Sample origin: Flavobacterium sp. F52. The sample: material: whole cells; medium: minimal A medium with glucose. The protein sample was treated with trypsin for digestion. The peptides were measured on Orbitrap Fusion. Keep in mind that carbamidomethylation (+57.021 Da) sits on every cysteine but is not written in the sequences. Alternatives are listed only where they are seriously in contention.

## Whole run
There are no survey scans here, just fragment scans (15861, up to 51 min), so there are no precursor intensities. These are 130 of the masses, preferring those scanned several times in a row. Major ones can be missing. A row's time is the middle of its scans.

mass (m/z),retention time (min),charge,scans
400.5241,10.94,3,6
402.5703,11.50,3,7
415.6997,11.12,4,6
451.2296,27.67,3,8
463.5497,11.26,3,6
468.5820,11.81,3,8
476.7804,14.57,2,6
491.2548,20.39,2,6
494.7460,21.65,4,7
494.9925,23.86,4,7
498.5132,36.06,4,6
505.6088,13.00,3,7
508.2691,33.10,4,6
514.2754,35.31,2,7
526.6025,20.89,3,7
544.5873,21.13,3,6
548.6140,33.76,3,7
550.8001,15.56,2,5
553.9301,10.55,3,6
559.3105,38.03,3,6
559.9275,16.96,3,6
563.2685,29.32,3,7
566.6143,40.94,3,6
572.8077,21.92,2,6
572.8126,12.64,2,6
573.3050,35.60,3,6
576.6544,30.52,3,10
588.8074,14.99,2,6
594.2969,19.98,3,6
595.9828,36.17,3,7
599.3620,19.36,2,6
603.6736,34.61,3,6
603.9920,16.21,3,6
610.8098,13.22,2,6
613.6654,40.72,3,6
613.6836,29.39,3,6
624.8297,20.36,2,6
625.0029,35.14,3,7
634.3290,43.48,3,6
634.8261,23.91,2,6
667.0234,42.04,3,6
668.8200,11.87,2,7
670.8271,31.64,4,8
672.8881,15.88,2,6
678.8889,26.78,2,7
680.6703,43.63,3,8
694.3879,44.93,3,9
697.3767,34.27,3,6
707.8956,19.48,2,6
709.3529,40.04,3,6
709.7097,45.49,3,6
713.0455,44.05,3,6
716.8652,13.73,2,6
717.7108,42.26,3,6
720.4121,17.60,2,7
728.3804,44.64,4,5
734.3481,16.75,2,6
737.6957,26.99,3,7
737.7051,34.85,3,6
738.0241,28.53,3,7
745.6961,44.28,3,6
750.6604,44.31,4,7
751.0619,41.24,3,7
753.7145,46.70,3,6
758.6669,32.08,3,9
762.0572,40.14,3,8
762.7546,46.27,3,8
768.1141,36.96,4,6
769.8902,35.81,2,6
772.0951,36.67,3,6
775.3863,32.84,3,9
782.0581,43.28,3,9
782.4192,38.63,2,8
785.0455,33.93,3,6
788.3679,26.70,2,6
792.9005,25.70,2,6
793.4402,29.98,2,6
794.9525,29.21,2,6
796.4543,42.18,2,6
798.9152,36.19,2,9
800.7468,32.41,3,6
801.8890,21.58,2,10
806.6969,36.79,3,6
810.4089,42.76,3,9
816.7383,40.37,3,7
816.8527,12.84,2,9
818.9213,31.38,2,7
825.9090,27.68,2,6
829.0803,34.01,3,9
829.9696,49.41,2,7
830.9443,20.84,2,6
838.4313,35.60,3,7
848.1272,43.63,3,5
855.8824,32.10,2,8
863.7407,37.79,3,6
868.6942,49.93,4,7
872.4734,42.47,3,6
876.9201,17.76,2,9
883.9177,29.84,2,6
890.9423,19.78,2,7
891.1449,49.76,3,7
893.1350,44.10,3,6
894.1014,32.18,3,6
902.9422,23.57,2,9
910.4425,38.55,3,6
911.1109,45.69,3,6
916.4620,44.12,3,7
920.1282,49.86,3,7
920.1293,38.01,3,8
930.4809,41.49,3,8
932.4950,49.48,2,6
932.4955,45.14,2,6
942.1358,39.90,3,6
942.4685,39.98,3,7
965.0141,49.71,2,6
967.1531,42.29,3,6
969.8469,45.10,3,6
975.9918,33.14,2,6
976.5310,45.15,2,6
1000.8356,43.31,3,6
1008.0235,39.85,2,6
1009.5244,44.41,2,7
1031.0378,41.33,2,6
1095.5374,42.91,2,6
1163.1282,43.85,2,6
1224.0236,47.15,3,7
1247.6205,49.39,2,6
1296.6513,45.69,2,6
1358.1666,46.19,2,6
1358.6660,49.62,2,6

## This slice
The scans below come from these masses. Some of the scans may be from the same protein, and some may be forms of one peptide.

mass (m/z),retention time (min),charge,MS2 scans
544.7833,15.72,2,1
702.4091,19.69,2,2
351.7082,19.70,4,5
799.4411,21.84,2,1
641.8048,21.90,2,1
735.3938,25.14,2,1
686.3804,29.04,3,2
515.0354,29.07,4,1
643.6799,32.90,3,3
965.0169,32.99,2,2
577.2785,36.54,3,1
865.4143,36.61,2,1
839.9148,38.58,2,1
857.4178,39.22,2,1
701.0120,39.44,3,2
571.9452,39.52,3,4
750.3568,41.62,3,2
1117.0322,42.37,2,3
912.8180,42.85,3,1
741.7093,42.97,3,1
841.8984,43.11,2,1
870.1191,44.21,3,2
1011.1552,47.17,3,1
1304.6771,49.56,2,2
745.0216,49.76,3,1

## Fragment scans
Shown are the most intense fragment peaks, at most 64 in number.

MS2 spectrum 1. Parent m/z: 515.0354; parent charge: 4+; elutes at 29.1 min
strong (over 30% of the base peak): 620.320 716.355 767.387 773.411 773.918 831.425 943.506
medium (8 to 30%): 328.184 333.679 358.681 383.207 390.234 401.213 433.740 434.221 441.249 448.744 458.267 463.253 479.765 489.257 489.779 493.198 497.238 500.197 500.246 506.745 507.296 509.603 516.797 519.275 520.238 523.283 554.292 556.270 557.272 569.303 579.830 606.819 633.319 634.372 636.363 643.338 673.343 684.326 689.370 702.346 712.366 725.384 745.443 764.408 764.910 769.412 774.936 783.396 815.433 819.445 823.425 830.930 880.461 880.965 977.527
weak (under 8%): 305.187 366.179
Annotation:
IVD internal: 328.184
y3: 390.234
SGKQ internal: 401.213
y4: 519.275
y15+++: 554.292
PASGKQ internal: 569.303
y5: 620.320
y12++: 689.370
y14-H2O++: 764.408
y14-NH3++: 764.910
y6: 767.387
y14++: 773.411
y14++ iso1: 773.918
y15++: 830.930
y7: 880.461
y8: 977.527
Proposed peptide: LAIVDPASGKQPLFTEDKK
Estimated confidence: 99%
Other contenders: -

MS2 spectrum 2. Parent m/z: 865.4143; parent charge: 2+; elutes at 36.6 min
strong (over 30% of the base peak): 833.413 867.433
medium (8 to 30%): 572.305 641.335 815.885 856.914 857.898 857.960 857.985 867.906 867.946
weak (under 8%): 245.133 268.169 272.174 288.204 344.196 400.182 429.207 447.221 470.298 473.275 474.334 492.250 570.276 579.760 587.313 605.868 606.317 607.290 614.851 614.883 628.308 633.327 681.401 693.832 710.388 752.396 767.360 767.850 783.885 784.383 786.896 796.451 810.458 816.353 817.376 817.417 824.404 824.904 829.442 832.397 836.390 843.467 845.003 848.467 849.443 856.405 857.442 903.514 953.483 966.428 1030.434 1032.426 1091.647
Annotation:
b3: 344.196
b5: 572.305
y9++: 579.760
y5: 607.290
y11++: 693.832
y12++: 767.360
y13-CH4SO++: 783.885
y13-CH4SO++ iso1: 784.383
y13++: 815.885
b7: 829.442
parent-H2O++: 856.405
parent-NH3++: 856.914
y8: 1030.434
Proposed peptide: VPFLDKEFM(ox)DVAM(ox)R
Estimated confidence: 99%
Other contenders: -

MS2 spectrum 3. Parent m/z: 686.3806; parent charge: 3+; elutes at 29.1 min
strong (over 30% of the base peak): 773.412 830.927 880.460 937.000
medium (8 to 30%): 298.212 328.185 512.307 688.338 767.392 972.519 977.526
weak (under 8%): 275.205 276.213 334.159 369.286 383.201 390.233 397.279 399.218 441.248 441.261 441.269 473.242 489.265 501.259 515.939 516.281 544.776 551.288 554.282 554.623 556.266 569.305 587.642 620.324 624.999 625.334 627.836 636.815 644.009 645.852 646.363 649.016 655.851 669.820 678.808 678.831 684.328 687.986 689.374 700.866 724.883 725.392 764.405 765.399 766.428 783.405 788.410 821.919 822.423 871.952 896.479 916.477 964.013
Same neutral mass as scan 1, at another charge and at about the same time. The peaks in common include that scan's y3, y5, y6, y8, y12++, y14++ and y15++.
Annotation:
y2: 275.205
b3: 298.212
IVD internal: 328.185
a4: 369.286
y3: 390.233
b4: 397.279
y8++: 489.265
y4-H2O: 501.259
b5: 512.307
y9-NH3++: 544.776
PASGKQ internal: 569.305
y5: 620.324
y17+++: 624.999
y17+++ iso1: 625.334
y11++: 645.852
y12++: 689.374
y13++: 724.883
y14-H2O++: 764.405
y6: 767.392
y14++: 773.412
y15-H2O++: 821.919
y15-H2O++ iso1: 822.423
y15++: 830.927
y16-NH3++: 871.952
y16++: 880.460
y17++: 937.000
y18-NH3++: 964.013
y18++: 972.519
y8: 977.526
Proposed peptide: LAIVDPASGKQPLFTEDKK
Estimated confidence: 99%
Other contenders: -

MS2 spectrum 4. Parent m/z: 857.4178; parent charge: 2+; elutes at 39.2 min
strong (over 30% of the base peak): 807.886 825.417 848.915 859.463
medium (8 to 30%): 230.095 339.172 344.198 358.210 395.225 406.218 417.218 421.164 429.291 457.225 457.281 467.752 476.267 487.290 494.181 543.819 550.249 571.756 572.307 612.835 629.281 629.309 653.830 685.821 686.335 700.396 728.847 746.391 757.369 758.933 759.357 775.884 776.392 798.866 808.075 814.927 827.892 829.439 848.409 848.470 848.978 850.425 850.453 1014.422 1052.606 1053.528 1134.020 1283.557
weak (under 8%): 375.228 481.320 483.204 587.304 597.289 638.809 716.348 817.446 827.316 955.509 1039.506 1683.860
Against scan 2, the neutral mass is about 15.99 Da lighter. Recurring here: that scan's b3, b5 and b7. Shifted by that mass, divided by the ion's charge: that scan's y8 to 1014.422, y11++ to 685.821, y12++ to 759.357, y13++ to 807.886.
Annotation:
b3: 344.198
PFL internal: 358.210
b7-H2O++: 406.218
b4: 457.281
y4: 476.267
b5: 572.307
y10++: 629.281
y11++: 685.821
b6: 700.396
y12++: 759.357
y13-CH4SO++: 775.884
y13-CH4SO++ iso1: 776.392
y13-H2O++: 798.866
y13++: 807.886
parent-CH4SO++: 825.417
b7: 829.439
parent-H2O++: 848.409
parent-NH3++: 848.915
y8: 1014.422
Proposed peptide: VPFLDKEFM(ox)DVAMR
Estimated confidence: 90%
Other contenders: VPFLDKEFMDVAM(ox)R, probability 5%
The peaks do not settle the modification site.

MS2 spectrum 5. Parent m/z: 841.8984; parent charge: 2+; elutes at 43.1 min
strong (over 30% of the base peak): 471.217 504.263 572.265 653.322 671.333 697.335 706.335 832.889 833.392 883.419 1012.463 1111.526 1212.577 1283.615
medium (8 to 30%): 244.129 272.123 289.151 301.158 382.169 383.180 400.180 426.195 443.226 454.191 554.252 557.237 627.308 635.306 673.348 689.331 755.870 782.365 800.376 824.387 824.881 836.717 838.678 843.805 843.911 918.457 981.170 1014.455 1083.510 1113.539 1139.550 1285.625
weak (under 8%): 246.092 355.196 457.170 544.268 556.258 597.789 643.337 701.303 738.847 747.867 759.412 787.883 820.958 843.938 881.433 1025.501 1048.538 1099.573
Annotation:
a3: 244.129
b3: 272.123
b4-H2O: 382.169
b4: 400.180
a5: 443.226
b5-NH3: 454.191
b5: 471.217
y4: 504.263
a6: 544.268
b6-H2O: 554.252
b6: 572.265
y10-H2O++: 597.789
y5: 635.306
a7: 643.337
b7-H2O: 653.322
b7: 671.333
y12-H2O++: 697.335
y12++: 706.335
y13++: 755.870
y6: 782.365
b8: 800.376
parent-H2O++: 832.889
parent-NH3++: 833.392
y7: 883.419
y8: 1012.463
y9: 1111.526
y10: 1212.577
y11: 1283.615
Proposed peptide: GDVQATVETFMEEVK
Estimated confidence: 99%
Other contenders: -

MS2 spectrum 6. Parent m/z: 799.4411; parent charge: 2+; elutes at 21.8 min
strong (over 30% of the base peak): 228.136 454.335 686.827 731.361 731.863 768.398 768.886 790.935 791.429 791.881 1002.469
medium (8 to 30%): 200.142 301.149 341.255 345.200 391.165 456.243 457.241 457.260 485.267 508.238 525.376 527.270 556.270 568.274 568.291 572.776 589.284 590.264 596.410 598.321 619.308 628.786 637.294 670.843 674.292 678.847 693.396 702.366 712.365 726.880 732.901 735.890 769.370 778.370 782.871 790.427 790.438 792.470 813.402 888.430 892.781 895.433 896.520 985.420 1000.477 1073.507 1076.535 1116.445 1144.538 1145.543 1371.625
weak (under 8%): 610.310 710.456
Annotation:
b3: 341.255
b4: 454.335
b5: 525.376
y10++: 572.776
y4: 589.284
b6: 596.410
y12++: 678.847
y5: 702.366
b7: 710.456
y13-NH3++: 726.880
parent-H2O++: 790.438
parent-NH3++: 790.935
y6-H2O: 813.402
y7: 888.430
b9: 896.520
y8: 1002.469
y9: 1073.507
y10: 1144.538
y10 iso1: 1145.543
Proposed peptide: KLVLAANGEIYNHR
Estimated confidence: 99%
Other contenders: -

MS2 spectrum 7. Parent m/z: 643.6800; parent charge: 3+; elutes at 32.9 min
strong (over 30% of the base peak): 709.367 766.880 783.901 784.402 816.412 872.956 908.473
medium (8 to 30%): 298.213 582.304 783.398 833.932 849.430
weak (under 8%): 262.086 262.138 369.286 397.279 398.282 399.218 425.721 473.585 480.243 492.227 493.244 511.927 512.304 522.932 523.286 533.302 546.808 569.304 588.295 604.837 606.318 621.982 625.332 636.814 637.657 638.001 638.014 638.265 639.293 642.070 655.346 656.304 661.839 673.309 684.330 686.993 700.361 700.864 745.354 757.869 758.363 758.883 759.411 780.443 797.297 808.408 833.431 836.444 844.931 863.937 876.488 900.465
Against scan 1, the neutral mass is about 128.09 Da lighter. Moved by the same mass, divided by the ion's charge: scan 1's y3 to 262.138 (y2 here), y5 to 492.227 (y4 here), y6 to 639.293 (y5 here), y8 to 849.430 (y7 here), y14++ to 709.367 (y13++ here).
Annotation:
y2: 262.138
b3: 298.213
a4: 369.286
b4: 397.279
AIVD internal: 399.218
y8-H2O++: 480.243
y4: 492.227
b5: 512.304
PASGKQ internal: 569.304
y16+++: 582.304
PLFTE internal: 588.295
parent-NH3+++: 638.001
y5: 639.293
y13-H2O++: 700.361
y13-H2O++ iso1: 700.864
y13++: 709.367
y14-H2O++: 757.869
y14-NH3++: 758.363
y14++: 766.880
y15++: 816.412
y7: 849.430
y16++: 872.956
y17++: 908.473
Proposed peptide: LAIVDPASGKQPLFTEDK
Estimated confidence: 99%
Other contenders: -

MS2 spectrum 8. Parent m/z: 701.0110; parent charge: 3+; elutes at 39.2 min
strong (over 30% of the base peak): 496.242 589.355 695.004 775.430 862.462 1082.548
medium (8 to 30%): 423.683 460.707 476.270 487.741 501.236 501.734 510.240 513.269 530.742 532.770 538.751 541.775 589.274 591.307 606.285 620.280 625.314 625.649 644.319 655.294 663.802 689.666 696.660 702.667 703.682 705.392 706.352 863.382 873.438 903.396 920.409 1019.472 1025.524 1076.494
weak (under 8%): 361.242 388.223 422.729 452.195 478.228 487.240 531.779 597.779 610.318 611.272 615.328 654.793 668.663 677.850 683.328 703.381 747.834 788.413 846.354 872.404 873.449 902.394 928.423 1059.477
Annotation:
y3: 361.242
y6++: 388.223
y7-H2O++: 422.729
b7-NH3++: 423.683
b8-NH3++: 452.195
b8++: 460.707
y4: 476.270
b4-H2O: 496.242
b9-H2O++: 501.236
b9-NH3++: 501.734
b9++: 510.240
y8++: 513.269
y9-H2O++: 532.770
b10++: 538.751
y9++: 541.775
y5: 589.355
y10++: 591.307
b11-H2O++: 611.272
b11++: 620.280
b12-H2O++: 654.793
b12-NH3++: 655.294
b12++: 663.802
parent-H2O+++: 695.004
b13-H2O++: 747.834
y6: 775.430
b7-NH3: 846.354
y7: 862.462
b7: 863.382
b8-H2O: 902.394
b8: 920.409
b9: 1019.472
y8: 1025.524
b10-NH3: 1059.477
b10: 1076.494
y9: 1082.548
Proposed peptide: QKEQFSDGVGYSWIDTLK
Estimated confidence: 99%
Other contenders: -

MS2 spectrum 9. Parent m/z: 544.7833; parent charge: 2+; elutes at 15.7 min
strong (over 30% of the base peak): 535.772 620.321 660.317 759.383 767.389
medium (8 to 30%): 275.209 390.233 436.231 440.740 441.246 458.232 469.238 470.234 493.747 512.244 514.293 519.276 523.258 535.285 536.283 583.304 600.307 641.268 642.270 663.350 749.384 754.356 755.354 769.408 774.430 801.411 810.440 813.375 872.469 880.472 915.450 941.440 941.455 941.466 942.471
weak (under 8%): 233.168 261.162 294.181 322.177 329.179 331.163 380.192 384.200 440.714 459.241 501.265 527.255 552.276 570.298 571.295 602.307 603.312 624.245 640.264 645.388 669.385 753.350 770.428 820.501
Relative to scan 1, this peptide measures about 968.56 Da lighter. The peaks in common include scan 1's y3, y4, y5, y6 and y7.
Annotation:
y2: 275.209
a3: 294.181
b3: 322.177
y6++: 384.200
y3: 390.233
y7++: 440.740
a4: 441.246
b4: 469.238
y4-H2O: 501.265
y4: 519.276
parent-H2O++: 535.772
b5-H2O: 552.276
b5: 570.298
y5-H2O: 602.307
y5: 620.321
y6-H2O: 749.384
y6: 767.389
y7: 880.472
b8: 942.471
Proposed peptide: (pyro)-QPLFTEDKK
Estimated confidence: 99%
Other contenders: -
Looks chimeric with: NTIVHSFNR (2+, m/z 544.28): b3 329.179, y3 436.231, y4 523.258, y5 660.317, y6 759.383, y7 872.469

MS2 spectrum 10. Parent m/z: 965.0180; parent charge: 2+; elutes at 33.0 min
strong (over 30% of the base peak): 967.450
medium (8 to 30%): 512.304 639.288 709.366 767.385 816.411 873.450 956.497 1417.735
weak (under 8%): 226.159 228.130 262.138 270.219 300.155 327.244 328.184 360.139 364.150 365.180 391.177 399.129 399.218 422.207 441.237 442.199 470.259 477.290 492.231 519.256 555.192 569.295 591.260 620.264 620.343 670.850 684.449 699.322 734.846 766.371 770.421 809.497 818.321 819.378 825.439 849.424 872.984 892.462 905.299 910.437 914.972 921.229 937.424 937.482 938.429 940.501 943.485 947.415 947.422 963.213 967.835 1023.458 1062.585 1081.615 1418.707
Same neutral mass as scan 7, at another charge and at about the same time. Shared peaks include that scan's b5, y2, y4, y5, y7, y13++ and y15++.
Annotation:
y2: 262.138
a3: 270.219
IVD internal: 328.184
y3: 391.177
AIVD internal: 399.218
y4: 492.231
b5: 512.304
y5: 639.288
y13++: 709.366
y15++: 816.411
b16-H2O++: 825.439
y7: 849.424
parent-NH3++: 956.497
b11-H2O: 1062.585
y13: 1417.735
Proposed peptide: LAIVDPASGKQPLFTEDK
Estimated confidence: 90%
Other contenders: -

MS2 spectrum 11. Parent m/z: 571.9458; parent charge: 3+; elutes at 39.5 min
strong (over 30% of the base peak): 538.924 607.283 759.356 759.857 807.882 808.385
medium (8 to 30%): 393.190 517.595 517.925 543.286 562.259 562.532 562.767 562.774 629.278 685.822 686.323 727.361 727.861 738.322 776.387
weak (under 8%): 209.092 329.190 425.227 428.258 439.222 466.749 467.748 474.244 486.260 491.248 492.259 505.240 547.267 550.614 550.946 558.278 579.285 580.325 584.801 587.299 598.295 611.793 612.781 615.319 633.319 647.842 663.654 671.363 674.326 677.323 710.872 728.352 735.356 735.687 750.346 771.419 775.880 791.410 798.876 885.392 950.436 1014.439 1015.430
Same neutral mass as scan 4, in a different charge state and at about the same time. A modification may sit on another residue here, which would move the fragments between the two sites. Recurring here: that scan's y8, y10++, y11++, y12++ and y13++.
Annotation:
y3-CH4SO: 329.190
y3: 393.190
y4-CH4SO: 428.258
y4-H2O: 474.244
y4: 492.259
y13+++: 538.924
y5-CH4SO: 543.286
parent-CH4SO+++: 550.614
parent-CH4SO+++ iso1: 550.946
y9-H2O++: 562.767
y5: 607.283
b10++: 611.793
y10++: 629.278
y6-CH4SO: 674.326
y11++: 685.822
y11++ iso1: 686.323
y12-CH4SO++: 727.361
y12-CH4SO++ iso1: 727.861
y6: 738.322
y12-H2O++: 750.346
y12++: 759.356
y12++ iso1: 759.857
y13-CH4SO++: 775.880
y13-CH4SO++ iso1: 776.387
y13-H2O++: 798.876
y13++: 807.882
y13++ iso1: 808.385
y7: 885.392
y8-CH4SO: 950.436
y8: 1014.439
Proposed peptide: VPFLDKEFMDVAM(ox)R
Estimated confidence: 99%
Other contenders: -

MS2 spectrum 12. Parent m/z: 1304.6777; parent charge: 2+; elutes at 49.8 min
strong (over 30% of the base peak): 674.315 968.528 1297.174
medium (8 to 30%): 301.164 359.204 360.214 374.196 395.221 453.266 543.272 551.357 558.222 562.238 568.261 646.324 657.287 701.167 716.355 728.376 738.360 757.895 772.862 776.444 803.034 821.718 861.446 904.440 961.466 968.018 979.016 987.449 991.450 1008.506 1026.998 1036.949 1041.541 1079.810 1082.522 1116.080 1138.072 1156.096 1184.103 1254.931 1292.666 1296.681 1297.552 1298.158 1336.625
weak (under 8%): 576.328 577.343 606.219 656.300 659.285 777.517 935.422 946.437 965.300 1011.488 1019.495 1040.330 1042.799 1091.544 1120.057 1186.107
Annotation:
b5-NH3: 558.222
y6: 576.328
b6-H2O: 656.300
b6-NH3: 657.287
b6: 674.315
y8: 776.444
y20++: 968.018
y20++ iso1: 968.528
b9: 991.450
y24++: 1184.103
y14: 1292.666
Proposed peptide: QLMSDVPYGVLLSGGLDSSITSAVAK
Estimated confidence: 60%
Other contenders: -

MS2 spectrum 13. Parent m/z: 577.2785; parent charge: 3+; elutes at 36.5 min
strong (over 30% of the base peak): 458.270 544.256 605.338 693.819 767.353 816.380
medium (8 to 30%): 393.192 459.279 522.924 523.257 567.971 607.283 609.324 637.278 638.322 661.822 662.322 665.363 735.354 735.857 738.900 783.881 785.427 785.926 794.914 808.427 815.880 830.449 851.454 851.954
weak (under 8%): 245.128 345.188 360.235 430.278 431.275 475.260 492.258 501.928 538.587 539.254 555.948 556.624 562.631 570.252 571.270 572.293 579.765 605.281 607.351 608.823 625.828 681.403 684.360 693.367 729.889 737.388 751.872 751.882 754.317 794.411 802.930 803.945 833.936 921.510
The same neutral mass as scan 2, in a different charge state and at about the same time. Shared peaks include that scan's y5, y9++, y11++, y12++ and y13++.
Annotation:
y3: 393.192
y4: 492.258
y13+++: 544.256
parent-CH4SO+++: 555.948
parent-H2O+++: 571.270
y9++: 579.765
y10-CH4SO++: 605.281
y5: 607.283
y10++: 637.278
y11-CH4SO++: 661.822
y11-CH4SO++ iso1: 662.322
y11++: 693.819
y12-CH4SO++: 735.354
y12-CH4SO++ iso1: 735.857
y6: 754.317
y12++: 767.353
y13-CH4SO++: 783.881
y13++: 815.880
y13++ iso1: 816.380
Proposed peptide: VPFLDKEFM(ox)DVAM(ox)R
Estimated confidence: 99%
Other contenders: -

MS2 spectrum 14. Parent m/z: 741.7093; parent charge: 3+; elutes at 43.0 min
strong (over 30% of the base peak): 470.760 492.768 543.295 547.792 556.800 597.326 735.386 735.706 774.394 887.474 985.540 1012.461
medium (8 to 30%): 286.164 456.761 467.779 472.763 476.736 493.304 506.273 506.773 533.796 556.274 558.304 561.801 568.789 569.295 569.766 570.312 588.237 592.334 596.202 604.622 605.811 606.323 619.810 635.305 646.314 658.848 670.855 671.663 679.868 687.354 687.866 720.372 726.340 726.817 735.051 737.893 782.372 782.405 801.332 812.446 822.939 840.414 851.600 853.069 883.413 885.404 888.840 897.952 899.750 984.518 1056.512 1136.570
Against scan 5, this peptide measures about 540.32 Da heavier. The peaks in common include that scan's y5, y6, y7 and y8. Moved by the same mass: that scan's b3 to 812.446 (b8 here).
Annotation:
b9++: 470.760
b10++: 506.273
b11-H2O++: 547.792
y9++: 556.274
b11++: 556.800
b12-H2O++: 597.326
b12++: 606.323
y5: 635.305
b13++: 670.855
parent-H2O+++: 735.706
y6: 782.372
b8: 812.446
y7: 883.413
y8: 1012.461
Proposed peptide: LGLEKGDVQATVETFMEEVK
Estimated confidence: 90%
Other contenders: -

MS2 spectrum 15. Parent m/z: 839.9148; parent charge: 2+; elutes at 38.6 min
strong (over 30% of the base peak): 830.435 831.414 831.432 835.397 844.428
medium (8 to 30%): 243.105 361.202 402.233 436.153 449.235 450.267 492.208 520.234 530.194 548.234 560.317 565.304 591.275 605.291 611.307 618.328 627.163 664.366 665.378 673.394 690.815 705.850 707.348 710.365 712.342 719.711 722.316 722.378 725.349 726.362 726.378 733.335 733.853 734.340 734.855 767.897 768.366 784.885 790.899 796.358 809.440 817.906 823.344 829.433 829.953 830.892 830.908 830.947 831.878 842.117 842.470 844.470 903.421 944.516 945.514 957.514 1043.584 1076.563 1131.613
Annotation:
y2: 361.202
b5: 591.275
y5: 618.328
b6: 722.316
parent-H2O++: 830.908
b7: 835.397
y7: 844.428
y8: 957.514
Proposed peptide: KAFEDMLPESVAWR
Estimated confidence: 90%
Other contenders: -

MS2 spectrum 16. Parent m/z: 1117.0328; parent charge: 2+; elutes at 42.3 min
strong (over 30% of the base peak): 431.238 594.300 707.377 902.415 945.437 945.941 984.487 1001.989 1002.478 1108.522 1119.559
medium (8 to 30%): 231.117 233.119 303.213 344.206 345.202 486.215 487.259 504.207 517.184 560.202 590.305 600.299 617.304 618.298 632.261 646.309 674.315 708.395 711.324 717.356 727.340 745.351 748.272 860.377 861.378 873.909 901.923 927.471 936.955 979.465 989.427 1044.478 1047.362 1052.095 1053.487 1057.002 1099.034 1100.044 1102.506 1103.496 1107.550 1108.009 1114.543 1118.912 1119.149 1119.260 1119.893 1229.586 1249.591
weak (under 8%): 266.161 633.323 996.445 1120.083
Annotation:
b2: 231.117
y2-H2O: 266.161
b3: 344.206
b4: 431.238
y4: 594.300
b6: 617.304
b7: 674.315
y5: 707.377
a8: 717.356
b8-H2O: 727.340
b8: 745.351
b9: 860.377
b9 iso1: 861.378
y16++: 901.923
y7: 927.471
y17++: 945.437
y17++ iso1: 945.941
y8: 984.487
b10: 989.427
y18++: 1001.989
b11: 1102.506
parent-H2O++: 1108.009
parent-NH3++: 1108.522
y9-NH3: 1114.543
b12: 1249.591
Proposed peptide: MVLSGEGADELFGGYLYFHK
Estimated confidence: 99%
Other contenders: -

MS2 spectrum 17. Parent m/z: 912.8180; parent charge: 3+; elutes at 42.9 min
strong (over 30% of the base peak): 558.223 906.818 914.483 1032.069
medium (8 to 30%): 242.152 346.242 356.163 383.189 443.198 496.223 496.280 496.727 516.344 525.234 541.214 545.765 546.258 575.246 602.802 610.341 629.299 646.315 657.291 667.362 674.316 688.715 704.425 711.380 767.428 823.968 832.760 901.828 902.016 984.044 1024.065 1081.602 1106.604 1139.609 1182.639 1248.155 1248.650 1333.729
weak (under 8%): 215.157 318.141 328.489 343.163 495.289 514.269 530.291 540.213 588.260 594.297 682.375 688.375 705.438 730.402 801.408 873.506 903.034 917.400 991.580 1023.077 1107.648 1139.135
Annotation:
b2: 242.152
GGLD internal: 343.163
y3: 346.242
b3-NH3: 356.163
b4-NH3: 443.198
y5: 516.344
b5-NH3: 558.223
b5: 575.246
y12++: 610.341
b6-NH3: 657.291
y14++: 667.362
b6: 674.316
y7: 704.425
y16++: 767.428
y17++: 823.968
y18++: 873.506
y19++: 902.016
parent-H2O+++: 906.818
b8-NH3: 917.400
y10: 991.580
y21-H2O++: 1023.077
y21++: 1032.069
y22++: 1081.602
y11: 1106.604
y23++: 1139.135
y24++: 1182.639
y25++: 1248.155
y25++ iso1: 1248.650
y14: 1333.729
Proposed peptide: QLMSDVPYGVLLSGGLDSSITSAVAKK
Estimated confidence: 99%
Other contenders: -

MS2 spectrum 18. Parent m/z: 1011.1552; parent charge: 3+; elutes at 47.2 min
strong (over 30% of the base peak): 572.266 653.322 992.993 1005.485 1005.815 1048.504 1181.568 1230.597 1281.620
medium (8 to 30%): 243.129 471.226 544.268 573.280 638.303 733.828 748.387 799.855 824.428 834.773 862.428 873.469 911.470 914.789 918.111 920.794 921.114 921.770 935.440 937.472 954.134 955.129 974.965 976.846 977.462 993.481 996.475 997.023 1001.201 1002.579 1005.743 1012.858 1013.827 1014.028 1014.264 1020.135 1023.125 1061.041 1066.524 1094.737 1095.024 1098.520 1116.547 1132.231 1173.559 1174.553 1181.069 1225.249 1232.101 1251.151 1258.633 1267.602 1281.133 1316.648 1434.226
Annotation:
b5: 471.226
b6: 572.266
b7-H2O: 653.322
y13++: 748.387
y8: 937.472
b18-NH3++: 974.965
parent-NH3+++: 1005.485
parent-NH3+++ iso1: 1005.815
b10: 1048.504
y9: 1066.524
b20++: 1098.520
y19++: 1116.547
y20++: 1181.069
y20++ iso1: 1181.568
y21++: 1230.597
y22++: 1281.133
y23++: 1316.648
Proposed peptide: GDVQATVETFMEEVKTSLETGDNVYLR
Estimated confidence: 90%
Other contenders: -

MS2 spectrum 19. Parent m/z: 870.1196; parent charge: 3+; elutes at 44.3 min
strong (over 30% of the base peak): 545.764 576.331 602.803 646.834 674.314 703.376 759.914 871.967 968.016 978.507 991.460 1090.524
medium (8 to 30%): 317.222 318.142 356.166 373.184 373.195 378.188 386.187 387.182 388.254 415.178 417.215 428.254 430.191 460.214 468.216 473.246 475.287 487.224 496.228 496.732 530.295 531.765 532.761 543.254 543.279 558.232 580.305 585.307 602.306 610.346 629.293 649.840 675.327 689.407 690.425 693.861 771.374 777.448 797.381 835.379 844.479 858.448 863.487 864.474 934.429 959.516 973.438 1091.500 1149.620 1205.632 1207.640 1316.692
Against scan 17, the neutral mass is about 128.10 Da lighter. Shared peaks include that scan's b6. Shifted by that mass: scan 17's y5 to 388.254 (y4 here), y7 to 576.331 (y6 here), y10 to 863.487 (y9 here), y11 to 978.507 (y10 here), y14 to 1205.632 (y13 here).
Annotation:
y3: 317.222
PYG internal: 318.142
b3-NH3: 356.166
b3: 373.195
y4: 388.254
VPYG internal: 417.215
b4: 460.214
y5: 475.287
PYGVL internal: 530.295
b5-NH3: 558.232
y6: 576.331
y14++: 646.834
b6: 674.314
y7: 689.407
y15++: 703.376
y16++: 759.914
b7: 771.374
y9: 863.487
b8: 934.429
y20-NH3++: 959.516
y20++: 968.016
b9-H2O: 973.438
y10: 978.507
b9: 991.460
b10: 1090.524
y13: 1205.632
b12: 1316.692
Proposed peptide: QLMSDVPYGVLLSGGLDSSITSAVAK
Estimated confidence: 99%
Other contenders: -

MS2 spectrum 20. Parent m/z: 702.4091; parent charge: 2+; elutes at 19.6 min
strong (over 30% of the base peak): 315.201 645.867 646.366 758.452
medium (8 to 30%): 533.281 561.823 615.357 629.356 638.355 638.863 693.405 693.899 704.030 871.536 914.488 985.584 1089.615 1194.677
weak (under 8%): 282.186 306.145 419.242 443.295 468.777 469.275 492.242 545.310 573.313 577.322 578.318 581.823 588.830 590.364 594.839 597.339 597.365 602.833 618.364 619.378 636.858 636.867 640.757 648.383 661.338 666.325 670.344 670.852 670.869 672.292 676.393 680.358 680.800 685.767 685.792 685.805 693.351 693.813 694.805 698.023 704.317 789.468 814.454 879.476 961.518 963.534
Annotation:
y3: 315.201
b4: 419.242
y4: 443.295
b5: 533.281
b10++: 545.310
y10++: 561.823
y11-NH3++: 588.830
y5: 590.364
y11++: 597.339
b12++: 629.356
y12++: 645.867
b6: 646.366
parent-H2O++: 693.405
parent-NH3++: 693.899
y7: 758.452
b8: 814.454
y8: 871.536
b9: 961.518
y9: 985.584
b10: 1089.615
Proposed peptide: IPAHNIPAFKPAK
Estimated confidence: 99%
Other contenders: -

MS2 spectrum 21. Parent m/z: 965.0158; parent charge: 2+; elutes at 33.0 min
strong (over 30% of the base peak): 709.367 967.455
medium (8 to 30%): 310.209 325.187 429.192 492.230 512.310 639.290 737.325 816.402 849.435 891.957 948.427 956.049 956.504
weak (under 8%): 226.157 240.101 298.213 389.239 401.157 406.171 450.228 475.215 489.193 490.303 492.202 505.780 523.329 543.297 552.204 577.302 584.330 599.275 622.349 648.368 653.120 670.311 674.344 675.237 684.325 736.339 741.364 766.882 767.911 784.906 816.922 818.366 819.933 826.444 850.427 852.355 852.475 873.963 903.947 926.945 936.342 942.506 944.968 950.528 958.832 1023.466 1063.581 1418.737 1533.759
The same neutral mass as scan 7, at another charge and at about the same time. The peaks in common include that scan's b3, b5, y4, y5, y7, y13++, y14++ and y15++.
Annotation:
b3: 298.213
y4: 492.230
b5: 512.310
y5: 639.290
y13++: 709.367
y14++: 766.882
y15++: 816.402
y7: 849.435
b17++: 891.957
parent-NH3++: 956.504
b11-NH3: 1063.581
Proposed peptide: LAIVDPASGKQPLFTEDK
Estimated confidence: 90%
Other contenders: -

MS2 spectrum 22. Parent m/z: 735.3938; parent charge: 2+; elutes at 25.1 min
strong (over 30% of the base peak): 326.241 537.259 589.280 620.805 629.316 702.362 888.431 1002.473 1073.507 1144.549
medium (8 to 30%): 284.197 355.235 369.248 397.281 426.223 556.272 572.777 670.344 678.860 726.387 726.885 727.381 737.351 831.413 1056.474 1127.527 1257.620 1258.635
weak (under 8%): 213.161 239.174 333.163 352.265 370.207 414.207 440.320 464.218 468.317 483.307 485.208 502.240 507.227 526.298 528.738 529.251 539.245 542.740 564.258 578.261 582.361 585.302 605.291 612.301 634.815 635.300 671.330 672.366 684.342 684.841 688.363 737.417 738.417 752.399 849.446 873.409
Relative to scan 6, this peptide measures about 128.09 Da lighter. Shared peaks include that scan's y4, y5, y7, y8, y9, y10, y10++ and y12++. Moved by the same mass: scan 6's b3 to 213.161 (b2 here), b4 to 326.241 (b3 here), b5 to 397.281 (b4 here), b6 to 468.317 (b5 here), b7 to 582.361 (b6 here).
Annotation:
b2: 213.161
VLA internal: 284.197
b3: 326.241
VLAA internal: 355.235
LAAN internal: 370.207
b4: 397.281
y3: 426.223
a5: 440.320
b5: 468.317
y9-NH3++: 528.738
y9++: 537.259
y10-NH3++: 564.258
y10++: 572.777
b6: 582.361
y4: 589.280
y11-NH3++: 620.805
y11++: 629.316
y12-NH3++: 670.344
y12++: 678.860
y5: 702.362
parent-H2O++: 726.387
parent-NH3++: 726.885
parent-NH3++ iso1: 727.381
y6: 831.413
y7: 888.431
y8: 1002.473
y9-NH3: 1056.474
y9: 1073.507
y10-NH3: 1127.527
y10: 1144.549
y11: 1257.620
Proposed peptide: LVLAANGEIYNHR
Estimated confidence: 99%
Other contenders: -

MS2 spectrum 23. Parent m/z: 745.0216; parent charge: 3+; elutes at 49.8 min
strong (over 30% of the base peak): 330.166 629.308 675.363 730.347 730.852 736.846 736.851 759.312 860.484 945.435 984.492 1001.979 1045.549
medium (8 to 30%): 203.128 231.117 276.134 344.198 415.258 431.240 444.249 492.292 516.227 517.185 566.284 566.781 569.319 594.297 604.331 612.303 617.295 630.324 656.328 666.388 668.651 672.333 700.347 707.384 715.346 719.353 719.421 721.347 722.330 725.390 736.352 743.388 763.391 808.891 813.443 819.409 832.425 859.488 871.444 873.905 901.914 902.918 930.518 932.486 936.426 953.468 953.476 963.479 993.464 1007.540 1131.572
The same neutral mass as scan 16, in a different charge state, but 7 min later. Shared peaks include scan 16's b3, b6, y4, y5, y8, y16++, y17++ and y18++.
Annotation:
b2: 231.117
b3: 344.198
y9++: 566.284
y9++ iso1: 566.781
y4: 594.297
b6: 617.295
y5: 707.384
y12-NH3++: 736.352
y12-NH3++ iso1: 736.851
y14++: 808.891
y16++: 901.914
y17-H2O++: 936.426
y17++: 945.435
y8: 984.492
y18-NH3++: 993.464
y18++: 1001.979
y9: 1131.572
Proposed peptide: MVLSGEGADELFGGYLYFHK
Estimated confidence: 90%
Other contenders: -
Looks chimeric with: SELIDAIAADAGITK (2+, m/z 744.39): b3 330.166, y6 604.331, y7 675.363, y9 859.488, y10 930.518, y11 1045.549

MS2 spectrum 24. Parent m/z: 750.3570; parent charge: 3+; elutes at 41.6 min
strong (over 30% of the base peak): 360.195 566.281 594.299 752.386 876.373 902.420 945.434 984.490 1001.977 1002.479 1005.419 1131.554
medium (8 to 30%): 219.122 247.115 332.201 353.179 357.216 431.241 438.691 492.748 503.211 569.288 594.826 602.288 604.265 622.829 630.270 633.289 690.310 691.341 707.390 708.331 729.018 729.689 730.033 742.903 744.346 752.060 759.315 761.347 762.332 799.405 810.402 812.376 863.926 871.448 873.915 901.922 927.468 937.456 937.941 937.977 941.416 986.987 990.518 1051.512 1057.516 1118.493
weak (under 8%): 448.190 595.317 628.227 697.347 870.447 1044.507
Compared with scan 16, the neutral mass is about 16.00 Da heavier. Shared peaks include scan 16's y4, y5, y7, y8, y16++, y17++ and y18++. Shifted by that mass: scan 16's b2 to 247.115, b3 to 360.195, b6 to 633.289, b7 to 690.310, b8 to 761.347.
Annotation:
b2: 247.115
a3: 332.201
b3: 360.195
y3: 431.241
y8++: 492.748
y9++: 566.281
b6-CH4SO: 569.288
y4: 594.299
y10++: 622.829
b6: 633.289
b7: 690.310
b8-CH4SO: 697.347
y5: 707.390
parent-CH4SO+++: 729.018
parent-H2O+++: 744.346
b8: 761.347
b9-CH4SO: 812.376
y6: 870.447
b9: 876.373
y16++: 901.922
y16++ iso1: 902.420
y7: 927.468
b10-CH4SO: 941.416
y17++: 945.434
y8: 984.490
y18++: 1001.977
y18++ iso1: 1002.479
b10: 1005.419
y19++: 1051.512
b11: 1118.493
y9: 1131.554
Proposed peptide: M(ox)VLSGEGADELFGGYLYFHK
Estimated confidence: 99%
Other contenders: -

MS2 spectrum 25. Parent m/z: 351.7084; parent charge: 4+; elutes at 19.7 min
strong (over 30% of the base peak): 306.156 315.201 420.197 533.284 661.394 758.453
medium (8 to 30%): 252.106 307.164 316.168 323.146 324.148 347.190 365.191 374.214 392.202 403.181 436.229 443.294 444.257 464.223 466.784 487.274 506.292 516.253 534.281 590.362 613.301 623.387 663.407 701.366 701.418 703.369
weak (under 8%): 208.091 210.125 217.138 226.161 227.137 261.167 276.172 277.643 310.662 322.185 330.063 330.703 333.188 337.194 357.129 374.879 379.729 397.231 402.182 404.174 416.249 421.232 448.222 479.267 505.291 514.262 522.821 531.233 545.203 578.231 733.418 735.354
The same neutral mass as scan 20, at another charge and at about the same time. Shared peaks include scan 20's b5, y3, y4, y5 and y7.
Annotation:
b4++: 210.125
PAH internal: 306.156
y3: 315.201
AHN internal: 323.146
HNI internal: 365.191
y10+++: 374.879
y7++: 379.729
PAHN internal: 420.197
AHNI internal: 436.229
y4: 443.294
PAFK internal: 444.257
b5-NH3: 516.253
b5: 533.284
y5: 590.362
y6: 661.394
y7: 758.453
Proposed peptide: IPAHNIPAFKPAK
Estimated confidence: 99%
Other contenders: -

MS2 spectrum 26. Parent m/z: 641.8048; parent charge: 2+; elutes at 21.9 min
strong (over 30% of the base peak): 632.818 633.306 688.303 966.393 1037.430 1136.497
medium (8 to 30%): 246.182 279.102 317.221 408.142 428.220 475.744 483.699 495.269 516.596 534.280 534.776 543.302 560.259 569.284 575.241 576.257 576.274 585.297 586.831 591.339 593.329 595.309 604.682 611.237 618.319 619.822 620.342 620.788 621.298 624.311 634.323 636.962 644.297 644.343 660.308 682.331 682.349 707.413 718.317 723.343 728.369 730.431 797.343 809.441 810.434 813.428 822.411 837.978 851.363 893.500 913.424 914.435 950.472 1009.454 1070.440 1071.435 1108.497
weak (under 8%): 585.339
Annotation:
y2: 246.182
y3: 317.221
EYD internal: 408.142
b7++: 483.699
y5: 595.309
a5: 660.308
b5: 688.303
b6: 851.363
b7: 966.393
b8: 1037.430
y9-H2O: 1108.497
b9: 1136.497
Proposed peptide: RDWTEYDAVK
Estimated confidence: 99%
Other contenders: -

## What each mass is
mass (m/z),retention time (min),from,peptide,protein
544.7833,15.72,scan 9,(pyro)-QPLFTEDKK,asparagine synthase (glutamine-hydrolyzing) (A0A1G5EHP0)
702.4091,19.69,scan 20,IPAHNIPAFKPAK,DNA-binding protein HU (A0A1G5AT11)
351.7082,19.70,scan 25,IPAHNIPAFKPAK,DNA-binding protein HU (A0A1G5AT11)
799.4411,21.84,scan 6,KLVLAANGEIYNHR,asparagine synthase (glutamine-hydrolyzing) (A0A1G5EHP0)
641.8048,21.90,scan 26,RDWTEYDAVK,asparagine synthase (glutamine-hydrolyzing) (A0A1G5EHP0)
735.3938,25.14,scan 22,LVLAANGEIYNHR,asparagine synthase (glutamine-hydrolyzing) (A0A1G5EHP0)
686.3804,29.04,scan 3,LAIVDPASGKQPLFTEDKK,asparagine synthase (glutamine-hydrolyzing) (A0A1G5EHP0)
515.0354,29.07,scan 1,LAIVDPASGKQPLFTEDKK,asparagine synthase (glutamine-hydrolyzing) (A0A1G5EHP0)
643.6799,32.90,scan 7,LAIVDPASGKQPLFTEDK,asparagine synthase (glutamine-hydrolyzing) (A0A1G5EHP0)
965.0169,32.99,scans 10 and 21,LAIVDPASGKQPLFTEDK,asparagine synthase (glutamine-hydrolyzing) (A0A1G5EHP0)
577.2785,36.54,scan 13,VPFLDKEFM(ox)DVAM(ox)R,asparagine synthase (glutamine-hydrolyzing) (A0A1G5EHP0)
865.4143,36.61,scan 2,VPFLDKEFM(ox)DVAM(ox)R,asparagine synthase (glutamine-hydrolyzing) (A0A1G5EHP0)
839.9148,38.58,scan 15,KAFEDMLPESVAWR,asparagine synthase (glutamine-hydrolyzing) (A0A1G5EHP0)
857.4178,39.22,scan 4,VPFLDKEFM(ox)DVAMR (site uncertain),asparagine synthase (glutamine-hydrolyzing) (A0A1G5EHP0)
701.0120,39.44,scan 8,QKEQFSDGVGYSWIDTLK,asparagine synthase (glutamine-hydrolyzing) (A0A1G5EHP0)
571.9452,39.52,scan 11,VPFLDKEFMDVAM(ox)R,asparagine synthase (glutamine-hydrolyzing) (A0A1G5EHP0)
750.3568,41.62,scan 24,M(ox)VLSGEGADELFGGYLYFHK,asparagine synthase (glutamine-hydrolyzing) (A0A1G5EHP0)
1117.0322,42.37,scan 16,MVLSGEGADELFGGYLYFHK,asparagine synthase (glutamine-hydrolyzing) (A0A1G5EHP0)
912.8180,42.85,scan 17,QLMSDVPYGVLLSGGLDSSITSAVAKK,asparagine synthase (glutamine-hydrolyzing) (A0A1G5EHP0)
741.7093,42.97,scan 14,LGLEKGDVQATVETFMEEVK,DNA-binding protein HU (A0A1G5AT11)
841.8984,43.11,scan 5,GDVQATVETFMEEVK,DNA-binding protein HU (A0A1G5AT11)
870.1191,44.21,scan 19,QLMSDVPYGVLLSGGLDSSITSAVAK,asparagine synthase (glutamine-hydrolyzing) (A0A1G5EHP0)
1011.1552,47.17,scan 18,GDVQATVETFMEEVKTSLETGDNVYLR,DNA-binding protein HU (A0A1G5AT11)
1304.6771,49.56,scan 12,QLMSDVPYGVLLSGGLDSSITSAVAK (uncertain),"asparagine synthase (glutamine-hydrolyzing) (A0A1G5EHP0), if the peptide is right"
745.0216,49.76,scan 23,MVLSGEGADELFGGYLYFHK,asparagine synthase (glutamine-hydrolyzing) (A0A1G5EHP0)

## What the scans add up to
- Scans 1, 2, 3, 4, 6, 7, 8, 9, 10, 11, 13, 15, 16, 17, 19, 21, 22, 23, 24 and 26: 12 peptides of asparagine synthase (glutamine-hydrolyzing) (asnB_2, A0A1G5EHP0, Flavobacterium anhuiense). These scans cover residues 51-82, 194-203, 223-249, 344-363, 402-415 and 436-467 of its 558 residues. Scan 12 may belong here too.
- Scans 5, 14, 18, 20 and 25: 4 peptides of DNA-binding protein HU (BB050_01085, A0A1G5AT11, Flavobacterium anhuiense). These scans cover residues 14-45 and 71-83 of its 96 residues.